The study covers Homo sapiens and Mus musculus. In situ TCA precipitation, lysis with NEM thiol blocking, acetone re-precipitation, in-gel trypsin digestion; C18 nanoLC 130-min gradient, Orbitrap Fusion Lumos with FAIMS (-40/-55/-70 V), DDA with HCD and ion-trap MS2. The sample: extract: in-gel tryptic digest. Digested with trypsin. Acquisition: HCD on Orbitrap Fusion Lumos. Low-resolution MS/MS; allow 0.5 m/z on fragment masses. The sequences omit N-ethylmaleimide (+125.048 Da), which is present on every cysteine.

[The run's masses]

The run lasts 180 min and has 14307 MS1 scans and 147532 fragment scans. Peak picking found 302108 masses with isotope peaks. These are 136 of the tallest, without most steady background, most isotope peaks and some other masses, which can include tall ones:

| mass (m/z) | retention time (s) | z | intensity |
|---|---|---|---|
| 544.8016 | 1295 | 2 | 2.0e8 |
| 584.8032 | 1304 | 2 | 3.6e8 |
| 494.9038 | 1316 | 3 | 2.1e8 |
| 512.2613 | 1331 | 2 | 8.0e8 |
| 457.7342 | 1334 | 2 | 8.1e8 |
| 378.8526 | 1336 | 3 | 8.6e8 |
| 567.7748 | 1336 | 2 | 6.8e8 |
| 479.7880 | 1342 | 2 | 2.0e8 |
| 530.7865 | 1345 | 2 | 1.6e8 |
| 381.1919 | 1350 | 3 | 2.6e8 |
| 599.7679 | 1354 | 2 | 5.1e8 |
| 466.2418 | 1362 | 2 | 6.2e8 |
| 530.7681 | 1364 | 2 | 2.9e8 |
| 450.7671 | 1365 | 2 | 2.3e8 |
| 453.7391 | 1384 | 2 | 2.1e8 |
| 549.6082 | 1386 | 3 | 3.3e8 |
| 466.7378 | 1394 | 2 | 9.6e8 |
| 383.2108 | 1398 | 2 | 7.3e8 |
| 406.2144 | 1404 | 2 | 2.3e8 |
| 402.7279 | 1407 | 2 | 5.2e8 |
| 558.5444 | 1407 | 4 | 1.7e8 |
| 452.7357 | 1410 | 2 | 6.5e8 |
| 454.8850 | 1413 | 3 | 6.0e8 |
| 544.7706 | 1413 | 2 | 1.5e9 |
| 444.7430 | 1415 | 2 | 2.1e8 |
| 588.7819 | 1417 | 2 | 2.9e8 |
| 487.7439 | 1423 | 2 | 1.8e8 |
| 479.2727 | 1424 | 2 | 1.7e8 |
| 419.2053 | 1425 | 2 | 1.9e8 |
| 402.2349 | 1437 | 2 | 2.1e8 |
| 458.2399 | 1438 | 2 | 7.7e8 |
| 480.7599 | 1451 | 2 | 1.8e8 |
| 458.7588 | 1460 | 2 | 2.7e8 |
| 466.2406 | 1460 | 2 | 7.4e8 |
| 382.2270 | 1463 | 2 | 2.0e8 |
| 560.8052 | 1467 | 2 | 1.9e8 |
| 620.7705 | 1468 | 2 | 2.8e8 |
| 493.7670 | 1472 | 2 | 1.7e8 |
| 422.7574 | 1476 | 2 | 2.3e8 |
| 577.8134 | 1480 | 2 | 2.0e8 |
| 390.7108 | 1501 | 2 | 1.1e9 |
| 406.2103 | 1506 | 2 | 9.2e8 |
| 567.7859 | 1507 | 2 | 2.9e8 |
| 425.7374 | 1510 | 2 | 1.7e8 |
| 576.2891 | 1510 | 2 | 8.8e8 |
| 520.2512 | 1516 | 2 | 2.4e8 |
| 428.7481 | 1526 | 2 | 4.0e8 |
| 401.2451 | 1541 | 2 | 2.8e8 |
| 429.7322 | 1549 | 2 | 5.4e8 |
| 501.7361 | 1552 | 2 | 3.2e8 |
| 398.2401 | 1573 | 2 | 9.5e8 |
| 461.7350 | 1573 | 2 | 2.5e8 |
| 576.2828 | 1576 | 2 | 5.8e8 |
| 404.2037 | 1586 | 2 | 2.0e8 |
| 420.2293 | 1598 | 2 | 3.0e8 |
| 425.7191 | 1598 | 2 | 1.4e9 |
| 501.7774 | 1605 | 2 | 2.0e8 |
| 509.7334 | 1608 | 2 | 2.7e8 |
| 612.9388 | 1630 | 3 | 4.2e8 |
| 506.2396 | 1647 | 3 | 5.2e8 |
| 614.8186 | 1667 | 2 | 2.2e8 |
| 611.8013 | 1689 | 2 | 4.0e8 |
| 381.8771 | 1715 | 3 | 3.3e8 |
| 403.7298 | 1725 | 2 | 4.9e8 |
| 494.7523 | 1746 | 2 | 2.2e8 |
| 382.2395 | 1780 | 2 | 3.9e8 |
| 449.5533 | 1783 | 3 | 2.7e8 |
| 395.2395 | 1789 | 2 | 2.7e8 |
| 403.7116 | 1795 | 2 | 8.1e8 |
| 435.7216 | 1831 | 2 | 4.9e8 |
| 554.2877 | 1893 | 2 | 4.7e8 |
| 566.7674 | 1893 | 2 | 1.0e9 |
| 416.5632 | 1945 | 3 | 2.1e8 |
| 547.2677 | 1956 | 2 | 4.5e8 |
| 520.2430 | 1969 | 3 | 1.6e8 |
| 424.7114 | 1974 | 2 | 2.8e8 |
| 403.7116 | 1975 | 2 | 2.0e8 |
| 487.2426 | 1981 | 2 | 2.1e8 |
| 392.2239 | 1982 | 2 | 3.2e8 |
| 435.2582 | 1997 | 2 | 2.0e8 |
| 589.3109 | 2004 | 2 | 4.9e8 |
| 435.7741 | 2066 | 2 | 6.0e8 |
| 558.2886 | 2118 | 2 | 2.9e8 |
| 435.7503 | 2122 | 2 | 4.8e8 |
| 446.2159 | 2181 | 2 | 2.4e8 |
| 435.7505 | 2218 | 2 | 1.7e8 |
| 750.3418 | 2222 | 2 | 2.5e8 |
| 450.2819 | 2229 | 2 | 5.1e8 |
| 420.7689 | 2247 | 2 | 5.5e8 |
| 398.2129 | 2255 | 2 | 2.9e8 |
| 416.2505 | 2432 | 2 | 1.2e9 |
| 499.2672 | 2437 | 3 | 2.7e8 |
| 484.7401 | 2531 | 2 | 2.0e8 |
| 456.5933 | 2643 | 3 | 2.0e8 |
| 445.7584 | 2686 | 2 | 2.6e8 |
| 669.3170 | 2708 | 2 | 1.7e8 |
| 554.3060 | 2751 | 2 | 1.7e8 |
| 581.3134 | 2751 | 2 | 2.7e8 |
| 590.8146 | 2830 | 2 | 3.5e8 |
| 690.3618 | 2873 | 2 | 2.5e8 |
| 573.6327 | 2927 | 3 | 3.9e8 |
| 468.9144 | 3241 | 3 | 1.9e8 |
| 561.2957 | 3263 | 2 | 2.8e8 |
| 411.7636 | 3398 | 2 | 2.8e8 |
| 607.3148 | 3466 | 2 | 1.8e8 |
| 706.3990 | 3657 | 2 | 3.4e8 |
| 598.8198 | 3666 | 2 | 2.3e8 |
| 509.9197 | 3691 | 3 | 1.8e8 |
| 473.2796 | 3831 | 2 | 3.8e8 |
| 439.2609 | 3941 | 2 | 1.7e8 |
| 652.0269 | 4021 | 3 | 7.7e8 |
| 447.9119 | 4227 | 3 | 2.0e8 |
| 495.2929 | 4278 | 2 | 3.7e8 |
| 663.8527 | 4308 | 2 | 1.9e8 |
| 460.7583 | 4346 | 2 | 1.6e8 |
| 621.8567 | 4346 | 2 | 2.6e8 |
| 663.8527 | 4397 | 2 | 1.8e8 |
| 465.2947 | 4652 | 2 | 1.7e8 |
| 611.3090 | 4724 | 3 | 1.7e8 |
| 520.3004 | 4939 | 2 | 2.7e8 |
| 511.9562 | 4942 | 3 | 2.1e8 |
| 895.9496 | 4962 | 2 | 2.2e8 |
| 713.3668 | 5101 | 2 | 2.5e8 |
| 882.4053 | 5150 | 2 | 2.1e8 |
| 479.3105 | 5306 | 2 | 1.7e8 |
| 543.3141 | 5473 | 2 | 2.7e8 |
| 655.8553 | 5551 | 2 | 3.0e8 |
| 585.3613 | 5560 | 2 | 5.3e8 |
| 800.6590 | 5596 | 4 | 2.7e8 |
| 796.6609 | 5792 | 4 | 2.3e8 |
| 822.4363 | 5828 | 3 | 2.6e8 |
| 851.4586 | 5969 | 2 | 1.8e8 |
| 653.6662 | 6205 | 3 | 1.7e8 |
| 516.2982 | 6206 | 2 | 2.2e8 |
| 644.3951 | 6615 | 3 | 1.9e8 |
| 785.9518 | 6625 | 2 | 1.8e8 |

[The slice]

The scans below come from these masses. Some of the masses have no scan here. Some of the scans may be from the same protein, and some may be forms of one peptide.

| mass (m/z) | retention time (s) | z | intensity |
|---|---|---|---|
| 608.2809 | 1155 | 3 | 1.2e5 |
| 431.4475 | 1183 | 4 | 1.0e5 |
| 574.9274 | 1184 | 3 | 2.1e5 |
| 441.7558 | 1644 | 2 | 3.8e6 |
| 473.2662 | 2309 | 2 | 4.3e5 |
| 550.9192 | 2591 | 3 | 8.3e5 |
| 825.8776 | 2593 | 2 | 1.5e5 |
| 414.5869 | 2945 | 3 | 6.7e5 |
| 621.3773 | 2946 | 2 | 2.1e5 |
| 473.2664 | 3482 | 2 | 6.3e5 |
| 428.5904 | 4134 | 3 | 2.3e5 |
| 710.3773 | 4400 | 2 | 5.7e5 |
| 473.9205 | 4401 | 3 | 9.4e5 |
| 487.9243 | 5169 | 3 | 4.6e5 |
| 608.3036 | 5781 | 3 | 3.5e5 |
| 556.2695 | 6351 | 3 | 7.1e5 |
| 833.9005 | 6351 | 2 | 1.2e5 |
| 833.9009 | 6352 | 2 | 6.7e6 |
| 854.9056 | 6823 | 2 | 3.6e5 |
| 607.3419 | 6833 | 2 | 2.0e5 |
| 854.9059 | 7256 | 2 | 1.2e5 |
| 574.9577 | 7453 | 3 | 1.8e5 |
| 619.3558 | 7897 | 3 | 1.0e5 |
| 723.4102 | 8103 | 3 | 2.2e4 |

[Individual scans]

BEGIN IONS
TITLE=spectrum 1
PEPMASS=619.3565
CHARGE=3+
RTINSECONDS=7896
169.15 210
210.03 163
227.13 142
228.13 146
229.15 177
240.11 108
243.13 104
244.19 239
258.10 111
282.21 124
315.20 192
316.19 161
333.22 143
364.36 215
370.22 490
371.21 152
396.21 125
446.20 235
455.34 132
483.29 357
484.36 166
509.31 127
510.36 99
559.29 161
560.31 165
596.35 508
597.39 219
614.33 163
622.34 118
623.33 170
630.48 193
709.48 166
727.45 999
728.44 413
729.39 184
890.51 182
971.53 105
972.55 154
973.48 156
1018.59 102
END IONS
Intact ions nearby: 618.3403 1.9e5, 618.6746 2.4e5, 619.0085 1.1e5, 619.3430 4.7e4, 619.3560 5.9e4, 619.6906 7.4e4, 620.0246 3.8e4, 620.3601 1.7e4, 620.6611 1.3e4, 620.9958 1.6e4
Marked peaks: 333.22 is y3 +TGR, 446.20 is y4 +I, 559.29 is y5 +L, 630.48 is y6 +A, 727.45 is y7 +P, 364.36 is y7^2, 890.51 is y8 +Y, 1018.59 is y9 +Q, 370.22 is b3 +[Acetyl]-VLD, 483.29 is b4 +I, 596.35 is b5 +L, 709.48 is b6 +L, 614.33 is b10^2, 315.20 is y3-H2O, 227.13 is a2, 371.21 is b3 iso1, 597.39 is b5 iso1, 728.44 is y7 iso1
Proposed sequence: [Acetyl]-VLDILLEQYPALITGR (0.90)

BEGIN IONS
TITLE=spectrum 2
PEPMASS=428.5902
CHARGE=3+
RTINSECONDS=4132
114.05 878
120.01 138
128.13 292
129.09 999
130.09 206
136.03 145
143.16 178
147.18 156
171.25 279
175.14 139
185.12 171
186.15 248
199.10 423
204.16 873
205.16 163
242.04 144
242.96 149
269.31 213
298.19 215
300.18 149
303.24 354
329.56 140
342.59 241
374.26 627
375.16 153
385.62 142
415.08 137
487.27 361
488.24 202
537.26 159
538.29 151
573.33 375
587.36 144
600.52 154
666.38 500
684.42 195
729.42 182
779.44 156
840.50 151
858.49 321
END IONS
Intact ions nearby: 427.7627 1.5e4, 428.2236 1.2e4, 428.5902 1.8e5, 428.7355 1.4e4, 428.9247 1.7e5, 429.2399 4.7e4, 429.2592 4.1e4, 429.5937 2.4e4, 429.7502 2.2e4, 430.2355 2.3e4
Marked peaks: 147.18 is y1 +K, 204.16 is y2 +G, 303.24 is y3 +V, 374.26 is y4 +A, 487.27 is y5 +L, 600.52 is y6 +L, 729.42 is y7 +E, 858.49 is y8 +E, 329.56 is y9^3 +K, 199.10 is b2 +[Acetyl]-VG, 298.19 is b3 +V, 684.42 is b6 +KEE, 342.59 is b6^2, 129.09 is y1-H2O, 186.15 is y2-H2O, 840.50 is y8-H2O, 537.26 is b5-H2O, 666.38 is b6-H2O, 779.44 is b7-H2O, 114.05 is a1, 375.16 is y4 iso1
Proposed sequence: [Acetyl]-VGVKEELLAVGK (0.90)

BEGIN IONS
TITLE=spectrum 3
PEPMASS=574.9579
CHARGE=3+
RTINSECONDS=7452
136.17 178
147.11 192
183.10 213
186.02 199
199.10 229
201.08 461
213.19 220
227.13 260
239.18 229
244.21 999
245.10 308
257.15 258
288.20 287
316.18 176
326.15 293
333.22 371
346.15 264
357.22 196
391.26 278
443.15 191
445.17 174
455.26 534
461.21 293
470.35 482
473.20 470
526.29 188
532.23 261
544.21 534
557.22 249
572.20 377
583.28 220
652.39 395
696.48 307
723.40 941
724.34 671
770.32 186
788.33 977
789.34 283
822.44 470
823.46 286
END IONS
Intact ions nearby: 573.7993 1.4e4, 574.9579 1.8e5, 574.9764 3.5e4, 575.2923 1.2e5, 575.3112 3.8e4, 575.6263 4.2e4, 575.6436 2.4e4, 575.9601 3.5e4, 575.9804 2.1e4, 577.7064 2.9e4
Marked peaks: 147.11 is y1 +K, 244.21 is y2 +P, 391.26 is y3 +F, 652.39 is y5 +NF, 723.40 is y6 +A, 822.44 is y7 +V, 257.15 is b2 +[Acetyl]-IT, 473.20 is b4 +SE, 544.21 is b5 +A, 788.33 is b7 +ED, 227.13 is y2-NH3, 239.18 is b2-H2O, 326.15 is b3-H2O, 455.26 is b4-H2O, 770.32 is b7-H2O, 316.18 is a3, 789.34 is b7 iso1, 823.46 is y7 iso1
Proposed sequence: [Acetyl]-ITSEAEDLVANFFPK (0.90)

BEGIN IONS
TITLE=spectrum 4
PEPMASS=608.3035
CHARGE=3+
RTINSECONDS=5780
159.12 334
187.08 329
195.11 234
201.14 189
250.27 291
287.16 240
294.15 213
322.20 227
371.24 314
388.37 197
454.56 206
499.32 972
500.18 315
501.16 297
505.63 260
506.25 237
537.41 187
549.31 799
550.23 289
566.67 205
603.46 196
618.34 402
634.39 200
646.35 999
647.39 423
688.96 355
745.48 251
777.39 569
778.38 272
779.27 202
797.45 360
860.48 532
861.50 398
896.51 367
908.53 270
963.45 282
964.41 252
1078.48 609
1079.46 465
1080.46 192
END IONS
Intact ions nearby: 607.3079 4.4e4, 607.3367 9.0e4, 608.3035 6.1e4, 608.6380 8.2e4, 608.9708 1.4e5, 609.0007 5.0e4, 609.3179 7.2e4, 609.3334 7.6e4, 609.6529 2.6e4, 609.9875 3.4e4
Marked peaks: 294.15 is y2 +FK, 549.31 is y5 +PTG, 777.39 is y6 +C, 963.45 is y7 +W, 1078.48 is y8 +D, 371.24 is b3 +RTI, 499.32 is b4 +Q, 250.27 is b4^2, 646.35 is b5 +F, 745.48 is b6 +V, 860.48 is b7 +D, 159.12 is immonium W, 500.18 is b4 iso1, 550.23 is y5 iso1, 647.39 is b5 iso1, 778.38 is y6 iso1, 1079.46 is y8 iso1
Proposed sequence: RTIQFVDWCPTGFK (0.99)

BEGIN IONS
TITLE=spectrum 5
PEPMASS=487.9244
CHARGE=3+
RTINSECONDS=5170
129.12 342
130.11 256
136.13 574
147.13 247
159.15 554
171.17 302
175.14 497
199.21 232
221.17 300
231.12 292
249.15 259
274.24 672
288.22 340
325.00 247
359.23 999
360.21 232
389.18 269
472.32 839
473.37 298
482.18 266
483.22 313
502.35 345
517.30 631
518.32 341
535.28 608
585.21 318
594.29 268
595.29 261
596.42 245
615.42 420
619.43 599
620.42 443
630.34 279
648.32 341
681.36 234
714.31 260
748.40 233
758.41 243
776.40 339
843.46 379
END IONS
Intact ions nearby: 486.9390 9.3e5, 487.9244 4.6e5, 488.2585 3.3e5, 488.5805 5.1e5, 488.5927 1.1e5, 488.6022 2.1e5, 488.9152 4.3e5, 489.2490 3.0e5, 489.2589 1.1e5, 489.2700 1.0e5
Marked peaks: 175.14 is y1 +R, 288.22 is y2 +L, 359.23 is y3 +A, 472.32 is y4 +L, 619.43 is y5 +F, 748.40 is y6 +E, 171.17 is b1 +[Acetyl]-K, 585.21 is b5, 714.31 is b6 +E, 843.46 is b7 +E, 482.18 is prec-H2O^3, 360.21 is y3 iso1, 473.37 is y4 iso1
Proposed sequence: [Acetyl]-KADVEEEFLALR (0.35)

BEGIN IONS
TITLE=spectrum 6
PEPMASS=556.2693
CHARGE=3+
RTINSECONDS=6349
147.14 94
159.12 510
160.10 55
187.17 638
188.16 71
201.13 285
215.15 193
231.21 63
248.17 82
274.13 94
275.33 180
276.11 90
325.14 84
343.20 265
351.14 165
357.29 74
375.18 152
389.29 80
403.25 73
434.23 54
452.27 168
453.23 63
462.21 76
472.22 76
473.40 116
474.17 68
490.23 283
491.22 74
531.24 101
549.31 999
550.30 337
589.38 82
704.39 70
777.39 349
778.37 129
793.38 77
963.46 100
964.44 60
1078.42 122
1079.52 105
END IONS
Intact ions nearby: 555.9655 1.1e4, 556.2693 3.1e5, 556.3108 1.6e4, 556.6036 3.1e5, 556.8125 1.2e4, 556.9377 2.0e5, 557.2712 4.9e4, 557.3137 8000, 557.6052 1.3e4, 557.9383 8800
Compared with scan 4, the neutral mass is about 156.10 Da lighter. Shared peaks include scan 4's y5, y6, y7 and y8. Shifted by that mass: that scan's b3 to 215.15 (b2 here), b4 to 343.20 (b3 here), b5 to 490.23 (b4 here), b7 to 704.39 (b6 here).
Marked peaks: 147.14 is y1 +K, 351.14 is y3 +GF, 452.27 is y4 +T, 549.31 is y5 +P, 275.33 is y5^2, 777.39 is y6 +C, 389.29 is y6^2, 963.46 is y7 +W, 1078.42 is y8 +D, 215.15 is b2 +TI, 343.20 is b3 +Q, 490.23 is b4 +F, 704.39 is b6 +VD, 434.23 is y4-H2O, 325.14 is b3-H2O, 472.22 is b4-H2O, 187.17 is a2, 462.21 is a4, 473.40 is y7-H2O^2 or b4-NH3, 589.38 is b5 or y9^2, 159.12 is immonium W, 453.23 is y4 iso1, 491.22 is b4 iso1, 550.30 is y5 iso1, 778.37 is y6 iso1, 964.44 is y7 iso1, 1079.52 is y8 iso1
Proposed sequence: TIQFVDWCPTGFK (0.99)

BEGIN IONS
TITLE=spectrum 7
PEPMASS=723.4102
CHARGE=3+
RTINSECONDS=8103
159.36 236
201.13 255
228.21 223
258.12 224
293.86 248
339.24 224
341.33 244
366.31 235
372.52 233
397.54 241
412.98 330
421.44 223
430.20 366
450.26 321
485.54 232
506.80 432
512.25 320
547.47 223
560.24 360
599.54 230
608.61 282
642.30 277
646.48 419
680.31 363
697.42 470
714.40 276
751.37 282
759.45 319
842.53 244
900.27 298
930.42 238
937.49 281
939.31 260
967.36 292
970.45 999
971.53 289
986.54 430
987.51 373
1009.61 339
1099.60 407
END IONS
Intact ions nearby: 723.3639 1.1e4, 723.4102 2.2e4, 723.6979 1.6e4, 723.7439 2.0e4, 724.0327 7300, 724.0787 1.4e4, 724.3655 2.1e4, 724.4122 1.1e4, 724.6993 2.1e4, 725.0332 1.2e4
Marked peaks: 646.48 is y5, 759.45 is y6 +I, 986.54 is y8 +NI, 1099.60 is y9 +L, 714.40 is b6, 970.45 is b8 +QQ, 450.26 is b4-H2O
Proposed sequence: EPLQVM[Oxidation]QQVLNIISLLWK (0.90)

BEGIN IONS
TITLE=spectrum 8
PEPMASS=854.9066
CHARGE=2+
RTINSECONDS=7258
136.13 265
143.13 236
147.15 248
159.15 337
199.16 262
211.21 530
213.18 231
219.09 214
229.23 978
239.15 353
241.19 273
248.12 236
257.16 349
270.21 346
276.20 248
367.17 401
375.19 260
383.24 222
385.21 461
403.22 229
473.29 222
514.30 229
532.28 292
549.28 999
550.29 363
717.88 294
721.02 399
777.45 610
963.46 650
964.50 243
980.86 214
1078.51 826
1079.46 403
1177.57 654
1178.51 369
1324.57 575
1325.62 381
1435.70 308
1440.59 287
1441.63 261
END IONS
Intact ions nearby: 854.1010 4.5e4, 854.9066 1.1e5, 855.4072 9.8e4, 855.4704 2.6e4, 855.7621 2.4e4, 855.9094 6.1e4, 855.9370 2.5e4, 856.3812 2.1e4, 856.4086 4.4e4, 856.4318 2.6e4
Relative to scan 6, this peptide measures about 42.01 Da heavier. Shared peaks include that scan's y1, y5, y6, y7 and y8. Moved by the same mass: that scan's b2 to 257.16, b3 to 385.21, b4 to 532.28.
Marked peaks: 147.15 is y1 +K, 549.28 is y5, 777.45 is y6 +C, 963.46 is y7 +W, 1078.51 is y8 +D, 1177.57 is y9 +V, 1324.57 is y10 +F, 257.16 is b2 +[Acetyl]-TI, 385.21 is b3 +Q, 532.28 is b4 +F, 276.20 is y2-H2O, 473.29 is y7-H2O^2, 717.88 is y11-H2O^2, 239.15 is b2-H2O, 367.17 is b3-H2O, 514.30 is b4-H2O, 229.23 is a2, 159.15 is immonium W, 550.29 is y5 iso1, 964.50 is y7 iso1, 1079.46 is y8 iso1, 1178.51 is y9 iso1, 1325.62 is y10 iso1
Proposed sequence: [Acetyl]-TIQFVDWCPTGFK (0.75)

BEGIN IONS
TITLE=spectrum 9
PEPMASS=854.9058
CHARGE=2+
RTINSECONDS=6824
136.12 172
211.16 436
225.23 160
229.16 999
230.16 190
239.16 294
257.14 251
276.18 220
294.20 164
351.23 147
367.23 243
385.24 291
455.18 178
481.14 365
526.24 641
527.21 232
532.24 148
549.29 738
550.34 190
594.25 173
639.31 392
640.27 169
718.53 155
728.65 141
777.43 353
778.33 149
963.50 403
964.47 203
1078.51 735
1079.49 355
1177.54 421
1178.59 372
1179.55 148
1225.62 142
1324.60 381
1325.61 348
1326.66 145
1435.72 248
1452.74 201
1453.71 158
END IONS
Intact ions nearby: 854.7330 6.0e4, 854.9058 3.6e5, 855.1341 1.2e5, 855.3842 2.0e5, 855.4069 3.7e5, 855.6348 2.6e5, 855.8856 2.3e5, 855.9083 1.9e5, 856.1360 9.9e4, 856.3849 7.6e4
Compared with scan 6, this peptide measures about 42.01 Da heavier. Shared peaks include that scan's y3, y5, y6, y7 and y8. Shifted by that mass: scan 6's b2 to 257.14, b3 to 385.24, b4 to 532.24.
Marked peaks: 294.20 is y2 +FK, 351.23 is y3 +G, 549.29 is y5 +PT, 777.43 is y6 +C, 963.50 is y7 +W, 1078.51 is y8 +D, 1177.54 is y9 +V, 1324.60 is y10 +F, 1452.74 is y11 +Q, 257.14 is b2 +[Acetyl]-TI, 385.24 is b3 +Q, 532.24 is b4 +F, 276.18 is y2-H2O, 1435.72 is y11-NH3, 239.16 is b2-H2O, 367.23 is b3-H2O, 229.16 is a2, 550.34 is y5 iso1, 778.33 is y6 iso1, 964.47 is y7 iso1, 1079.49 is y8 iso1, 1178.59 is y9 iso1, 1325.61 is y10 iso1, 1453.71 is y11 iso1
Proposed sequence: [Acetyl]-TIQFVDWCPTGFK (0.70)

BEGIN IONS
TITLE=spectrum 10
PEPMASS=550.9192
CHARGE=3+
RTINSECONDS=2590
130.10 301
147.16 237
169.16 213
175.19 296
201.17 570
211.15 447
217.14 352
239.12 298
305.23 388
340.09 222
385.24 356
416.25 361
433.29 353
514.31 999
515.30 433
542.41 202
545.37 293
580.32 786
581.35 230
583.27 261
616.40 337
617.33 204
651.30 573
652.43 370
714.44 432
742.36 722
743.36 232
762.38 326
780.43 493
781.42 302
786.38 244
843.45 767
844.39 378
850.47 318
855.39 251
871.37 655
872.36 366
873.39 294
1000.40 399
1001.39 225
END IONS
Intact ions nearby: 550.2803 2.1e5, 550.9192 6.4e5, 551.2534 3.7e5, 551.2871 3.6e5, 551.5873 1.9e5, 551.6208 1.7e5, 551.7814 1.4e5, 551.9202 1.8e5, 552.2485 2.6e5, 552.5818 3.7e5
Marked peaks: 147.16 is y1 +K, 305.23 is y3 +GT, 433.29 is y4 +Q, 217.14 is y4^2, 580.32 is y5 +F, 651.30 is y6 +A, 780.43 is y7 +E, 385.24 is b3 +RLD, 514.31 is b4 +E, 742.36 is b5 +C, 871.37 is b6 +E, 1000.40 is b7 +E, 515.30 is b4 iso1, 581.35 is y5 iso1, 743.36 is b5 iso1, 781.42 is y7 iso1, 872.36 is b6 iso1, 1001.39 is b7 iso1
Proposed sequence: RLDECEEAFQGTK (0.99)

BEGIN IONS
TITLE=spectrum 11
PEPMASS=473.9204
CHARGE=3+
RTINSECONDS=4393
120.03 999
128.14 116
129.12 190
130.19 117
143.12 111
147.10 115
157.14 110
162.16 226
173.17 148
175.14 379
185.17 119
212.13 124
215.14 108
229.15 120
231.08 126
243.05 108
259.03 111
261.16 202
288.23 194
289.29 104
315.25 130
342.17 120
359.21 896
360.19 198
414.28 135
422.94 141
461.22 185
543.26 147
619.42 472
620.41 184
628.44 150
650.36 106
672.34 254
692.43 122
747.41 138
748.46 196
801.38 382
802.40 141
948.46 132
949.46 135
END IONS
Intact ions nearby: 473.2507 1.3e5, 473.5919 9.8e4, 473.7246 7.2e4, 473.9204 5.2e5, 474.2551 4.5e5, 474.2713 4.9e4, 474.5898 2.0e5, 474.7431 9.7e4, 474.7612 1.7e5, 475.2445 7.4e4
Marked peaks: 175.14 is y1 +R, 288.23 is y2 +L, 359.21 is y3 +A, 619.42 is y5 +FL, 748.46 is y6 +E, 315.25 is b3 +KAD, 414.28 is b4 +V, 543.26 is b5 +E, 672.34 is b6 +E, 801.38 is b7 +E, 948.46 is b8 +F, 157.14 is y1-H2O, 120.03 is immonium F, 360.19 is y3 iso1, 620.41 is y5 iso1, 802.40 is b7 iso1
Proposed sequence: KADVEEEFLALR (0.99)

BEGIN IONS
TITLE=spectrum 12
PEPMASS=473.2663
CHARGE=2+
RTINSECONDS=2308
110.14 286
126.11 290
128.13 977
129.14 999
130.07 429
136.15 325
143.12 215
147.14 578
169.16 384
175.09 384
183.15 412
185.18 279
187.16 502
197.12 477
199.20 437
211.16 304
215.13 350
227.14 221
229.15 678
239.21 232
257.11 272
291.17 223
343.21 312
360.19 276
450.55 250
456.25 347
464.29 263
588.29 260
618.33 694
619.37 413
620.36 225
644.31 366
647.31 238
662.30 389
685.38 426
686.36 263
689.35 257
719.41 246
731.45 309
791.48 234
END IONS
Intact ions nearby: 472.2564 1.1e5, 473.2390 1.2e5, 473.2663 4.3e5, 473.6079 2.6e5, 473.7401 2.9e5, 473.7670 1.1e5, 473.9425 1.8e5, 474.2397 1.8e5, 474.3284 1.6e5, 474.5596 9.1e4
Marked peaks: 147.14 is y1 +K, 129.14 is y1-H2O, 227.14 is b2-NH3, 464.29 is prec-H2O^2
Proposed sequence: ENISELLK (0.50); alternatively DVIIVDSGK (0.20)

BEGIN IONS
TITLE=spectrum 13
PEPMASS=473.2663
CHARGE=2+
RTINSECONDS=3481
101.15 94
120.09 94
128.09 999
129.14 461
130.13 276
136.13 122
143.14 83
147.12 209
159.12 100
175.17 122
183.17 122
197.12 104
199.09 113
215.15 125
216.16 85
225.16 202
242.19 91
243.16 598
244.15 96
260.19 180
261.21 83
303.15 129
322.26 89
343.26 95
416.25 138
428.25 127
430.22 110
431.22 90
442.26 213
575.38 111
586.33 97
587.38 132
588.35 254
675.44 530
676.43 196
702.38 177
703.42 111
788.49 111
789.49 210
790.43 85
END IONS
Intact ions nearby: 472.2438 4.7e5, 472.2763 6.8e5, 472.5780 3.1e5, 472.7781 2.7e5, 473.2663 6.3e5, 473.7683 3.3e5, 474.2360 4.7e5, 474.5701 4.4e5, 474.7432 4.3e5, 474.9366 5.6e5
Marked peaks: 147.12 is y1 +K, 260.19 is y2 +L, 702.38 is y6, 242.19 is y2-H2O, 243.16 is y2-NH3 or y4-H2O^2
Proposed sequence: ENISELLK (0.60); alternatively RSISAQQR (0.10)

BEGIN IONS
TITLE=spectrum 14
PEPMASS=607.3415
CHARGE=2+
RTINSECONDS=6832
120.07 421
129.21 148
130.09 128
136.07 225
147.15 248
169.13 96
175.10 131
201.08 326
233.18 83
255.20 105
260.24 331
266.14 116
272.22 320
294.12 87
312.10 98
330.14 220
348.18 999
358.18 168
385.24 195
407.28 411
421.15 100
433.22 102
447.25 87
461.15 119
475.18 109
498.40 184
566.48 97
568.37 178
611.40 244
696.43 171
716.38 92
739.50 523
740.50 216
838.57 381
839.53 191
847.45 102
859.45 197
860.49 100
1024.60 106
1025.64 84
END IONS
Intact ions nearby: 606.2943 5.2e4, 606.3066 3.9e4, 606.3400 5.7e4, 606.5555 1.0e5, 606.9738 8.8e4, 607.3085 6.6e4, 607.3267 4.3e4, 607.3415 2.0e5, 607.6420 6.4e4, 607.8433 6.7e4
Marked peaks: 175.10 is y1 +R, 272.22 is y2 +P, 385.24 is y3 +I, 498.40 is y4 +L, 611.40 is y5 +L, 739.50 is y6 +Q, 838.57 is y7 +V, 1024.60 is y8 +W, 475.18 is b3 +[Acetyl]-M[Oxidation]WV, 716.38 is b5 +QL, 255.20 is y2-NH3, 358.18 is b2-H2O, 348.18 is a2, 447.25 is a3, 740.50 is y6 iso1, 839.53 is y7 iso1, 1025.64 is y8 iso1
Proposed sequence: [Acetyl]-M[Oxidation]WVQLLIPR (0.90)

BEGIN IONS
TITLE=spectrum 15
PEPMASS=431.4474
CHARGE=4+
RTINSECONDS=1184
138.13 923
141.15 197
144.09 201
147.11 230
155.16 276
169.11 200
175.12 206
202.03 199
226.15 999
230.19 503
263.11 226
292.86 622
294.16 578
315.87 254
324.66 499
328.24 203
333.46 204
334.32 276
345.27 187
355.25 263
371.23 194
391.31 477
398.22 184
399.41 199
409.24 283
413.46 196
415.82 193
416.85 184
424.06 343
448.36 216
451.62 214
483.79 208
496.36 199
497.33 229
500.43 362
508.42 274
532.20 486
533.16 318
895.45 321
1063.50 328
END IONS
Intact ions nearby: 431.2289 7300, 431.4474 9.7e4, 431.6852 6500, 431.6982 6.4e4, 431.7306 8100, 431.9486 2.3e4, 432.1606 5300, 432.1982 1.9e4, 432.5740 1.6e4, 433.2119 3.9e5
Marked peaks: 147.11 is y1 +K, 294.16 is y2 +M[Oxidation], 409.24 is y3 +D, 391.31 is y6^2 +DEK, 895.45 is y8 +GG, 448.36 is y8^2, 483.79 is y9^2 +A, 1063.50 is y10 +P, 355.25 is y10^3, 398.22 is y11^3 +K, 532.20 is b5
Proposed sequence: AM[Oxidation]DTPKPAGGDEKDM[Oxidation]K (0.99)

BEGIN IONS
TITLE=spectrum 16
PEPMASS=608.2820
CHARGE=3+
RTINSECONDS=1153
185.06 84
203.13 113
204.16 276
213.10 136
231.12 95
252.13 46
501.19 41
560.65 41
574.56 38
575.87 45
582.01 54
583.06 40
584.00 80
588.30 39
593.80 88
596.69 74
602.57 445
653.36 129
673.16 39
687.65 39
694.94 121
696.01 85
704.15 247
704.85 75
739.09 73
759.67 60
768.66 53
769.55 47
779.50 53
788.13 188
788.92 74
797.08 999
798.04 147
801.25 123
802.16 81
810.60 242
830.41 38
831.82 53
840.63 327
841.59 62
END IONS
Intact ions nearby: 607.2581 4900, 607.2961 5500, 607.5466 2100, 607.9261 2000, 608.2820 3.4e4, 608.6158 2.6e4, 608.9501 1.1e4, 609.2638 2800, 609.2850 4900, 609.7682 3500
Marked peaks: 204.16 is y2 +GK, 673.16 is y7, 653.36 is y12^2, 704.15 is y13^2 +T, 768.66 is y14^2 +E, 797.08 is y15^2 +G, 840.63 is y16^2 +S, 231.12 is b2 +[Acetyl]-TS, 575.87 is b10^2, 810.60 is b15^2, 593.80 is y11-H2O^2, 694.94 is y13-H2O^2, 788.13 is y15-H2O^2, 213.10 is b2-H2O, 203.13 is a2
Proposed sequence: [Acetyl]-TSGETTHTHREPAGDGK (0.85)

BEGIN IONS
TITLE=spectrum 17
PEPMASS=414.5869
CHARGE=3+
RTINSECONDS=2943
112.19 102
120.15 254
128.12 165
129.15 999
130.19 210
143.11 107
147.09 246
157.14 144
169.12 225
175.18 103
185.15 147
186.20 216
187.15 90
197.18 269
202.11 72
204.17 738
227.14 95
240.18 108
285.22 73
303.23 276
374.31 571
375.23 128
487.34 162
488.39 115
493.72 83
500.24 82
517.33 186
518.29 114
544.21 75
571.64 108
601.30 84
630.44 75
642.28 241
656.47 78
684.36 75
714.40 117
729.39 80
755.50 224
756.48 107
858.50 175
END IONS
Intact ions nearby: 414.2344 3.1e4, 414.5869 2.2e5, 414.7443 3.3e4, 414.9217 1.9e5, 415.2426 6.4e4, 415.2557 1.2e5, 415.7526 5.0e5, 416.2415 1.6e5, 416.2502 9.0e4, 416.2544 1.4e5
Compared with scan 2, the neutral mass is about 42.01 Da lighter. Shared peaks include that scan's y1, y2, y3, y4, y5, y7 and y8. Shifted by that mass: scan 2's b2 to 157.14, b6 to 642.28.
Marked peaks: 147.09 is y1 +K, 204.17 is y2 +G, 303.23 is y3 +V, 374.31 is y4 +A, 487.34 is y5 +L, 729.39 is y7 +EL, 858.50 is y8 +E, 493.72 is y9^2 +K, 157.14 is b2 +VG, 642.28 is b6, 755.50 is b7 +L, 186.20 is y2-H2O, 285.22 is y3-H2O, 129.15 is a2 or y1-H2O, 375.23 is y4 iso1, 756.48 is b7 iso1
Proposed sequence: VGVKEELLAVGK (0.99)

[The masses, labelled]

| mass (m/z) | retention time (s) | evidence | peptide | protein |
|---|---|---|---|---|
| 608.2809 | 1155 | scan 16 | [Acetyl]-TSGETTHTHREPAGDGK | MKI67 |
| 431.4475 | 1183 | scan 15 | AM[Oxidation]DTPKPAGGDEKDM[Oxidation]K | MKI67 |
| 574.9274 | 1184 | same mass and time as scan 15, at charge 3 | AM[Oxidation]DTPKPAGGDEKDM[Oxidation]K | MKI67 |
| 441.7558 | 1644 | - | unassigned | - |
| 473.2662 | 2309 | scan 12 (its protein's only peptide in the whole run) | ENISELLK (uncertain) | GSTT4, if the peptide is right (rests on one peptide) |
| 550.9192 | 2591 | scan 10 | RLDECEEAFQGTK | PSME3 |
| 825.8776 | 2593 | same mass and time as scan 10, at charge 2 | RLDECEEAFQGTK | PSME3 |
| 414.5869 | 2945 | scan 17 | VGVKEELLAVGK | MKI67 |
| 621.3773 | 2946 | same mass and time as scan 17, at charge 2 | VGVKEELLAVGK | MKI67 |
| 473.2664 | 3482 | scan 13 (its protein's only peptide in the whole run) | ENISELLK (uncertain) | GSTT4, if the peptide is right (rests on one peptide) |
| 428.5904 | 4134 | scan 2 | [Acetyl]-VGVKEELLAVGK | MKI67 |
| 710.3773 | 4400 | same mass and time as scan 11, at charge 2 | KADVEEEFLALR | MKI67 |
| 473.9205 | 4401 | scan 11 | KADVEEEFLALR | MKI67 |
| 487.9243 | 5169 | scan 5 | [Acetyl]-KADVEEEFLALR (only a guess) | MKI67, if the peptide is right |
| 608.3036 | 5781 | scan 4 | RTIQFVDWCPTGFK | TUBA1A (or a close relative) |
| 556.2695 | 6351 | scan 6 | TIQFVDWCPTGFK | TUBA1A (or a close relative) |
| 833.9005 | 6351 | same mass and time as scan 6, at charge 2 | TIQFVDWCPTGFK | TUBA1A (or a close relative) |
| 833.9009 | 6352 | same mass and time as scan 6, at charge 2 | TIQFVDWCPTGFK | TUBA1A (or a close relative) |
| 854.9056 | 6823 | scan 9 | [Acetyl]-TIQFVDWCPTGFK (uncertain) | TUBA1A (or a close relative), if the peptide is right |
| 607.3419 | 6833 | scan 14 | [Acetyl]-M[Oxidation]WVQLLIPR | PSME3 |
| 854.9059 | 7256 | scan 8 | [Acetyl]-TIQFVDWCPTGFK (uncertain) | TUBA1A (or a close relative), if the peptide is right |
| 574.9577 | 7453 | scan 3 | [Acetyl]-ITSEAEDLVANFFPK | PSME3 |
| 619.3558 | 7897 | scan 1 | [Acetyl]-VLDILLEQYPALITGR | TEX10 |
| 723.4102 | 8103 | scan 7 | EPLQVM[Oxidation]QQVLNIISLLWK | TEX10 |

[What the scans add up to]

- Scans 1 and 7: 2 peptides of Testis-expressed protein 10 (TEX10, Q9NXF1, Homo sapiens). These scans cover residues 163-178 and 351-368 of its 929 residues.
- Scans 2, 11, 15, 16 and 17: 4 peptides of Proliferation marker protein Ki-67 (MKI67, P46013, Homo sapiens). These scans cover residues 1032-1043, 1047-1063, 1153-1164 and 2265-2280 of its 3256 residues. Scan 5 may belong here too.
- Scans 3, 10 and 14: 3 peptides of Proteasome activator complex subunit 3 (PSME3, P61289, Homo sapiens). These scans cover residues 22-36, 88-100 and 138-146 of its 254 residues.
- Scans 4 and 6: 2 peptides of Tubulin alpha-1A chain (TUBA1A, Q71U36, Homo sapiens). These scans cover residues 339-352 of its 451 residues. Each could also come from a close relative. Scans 8 and 9 may belong here too.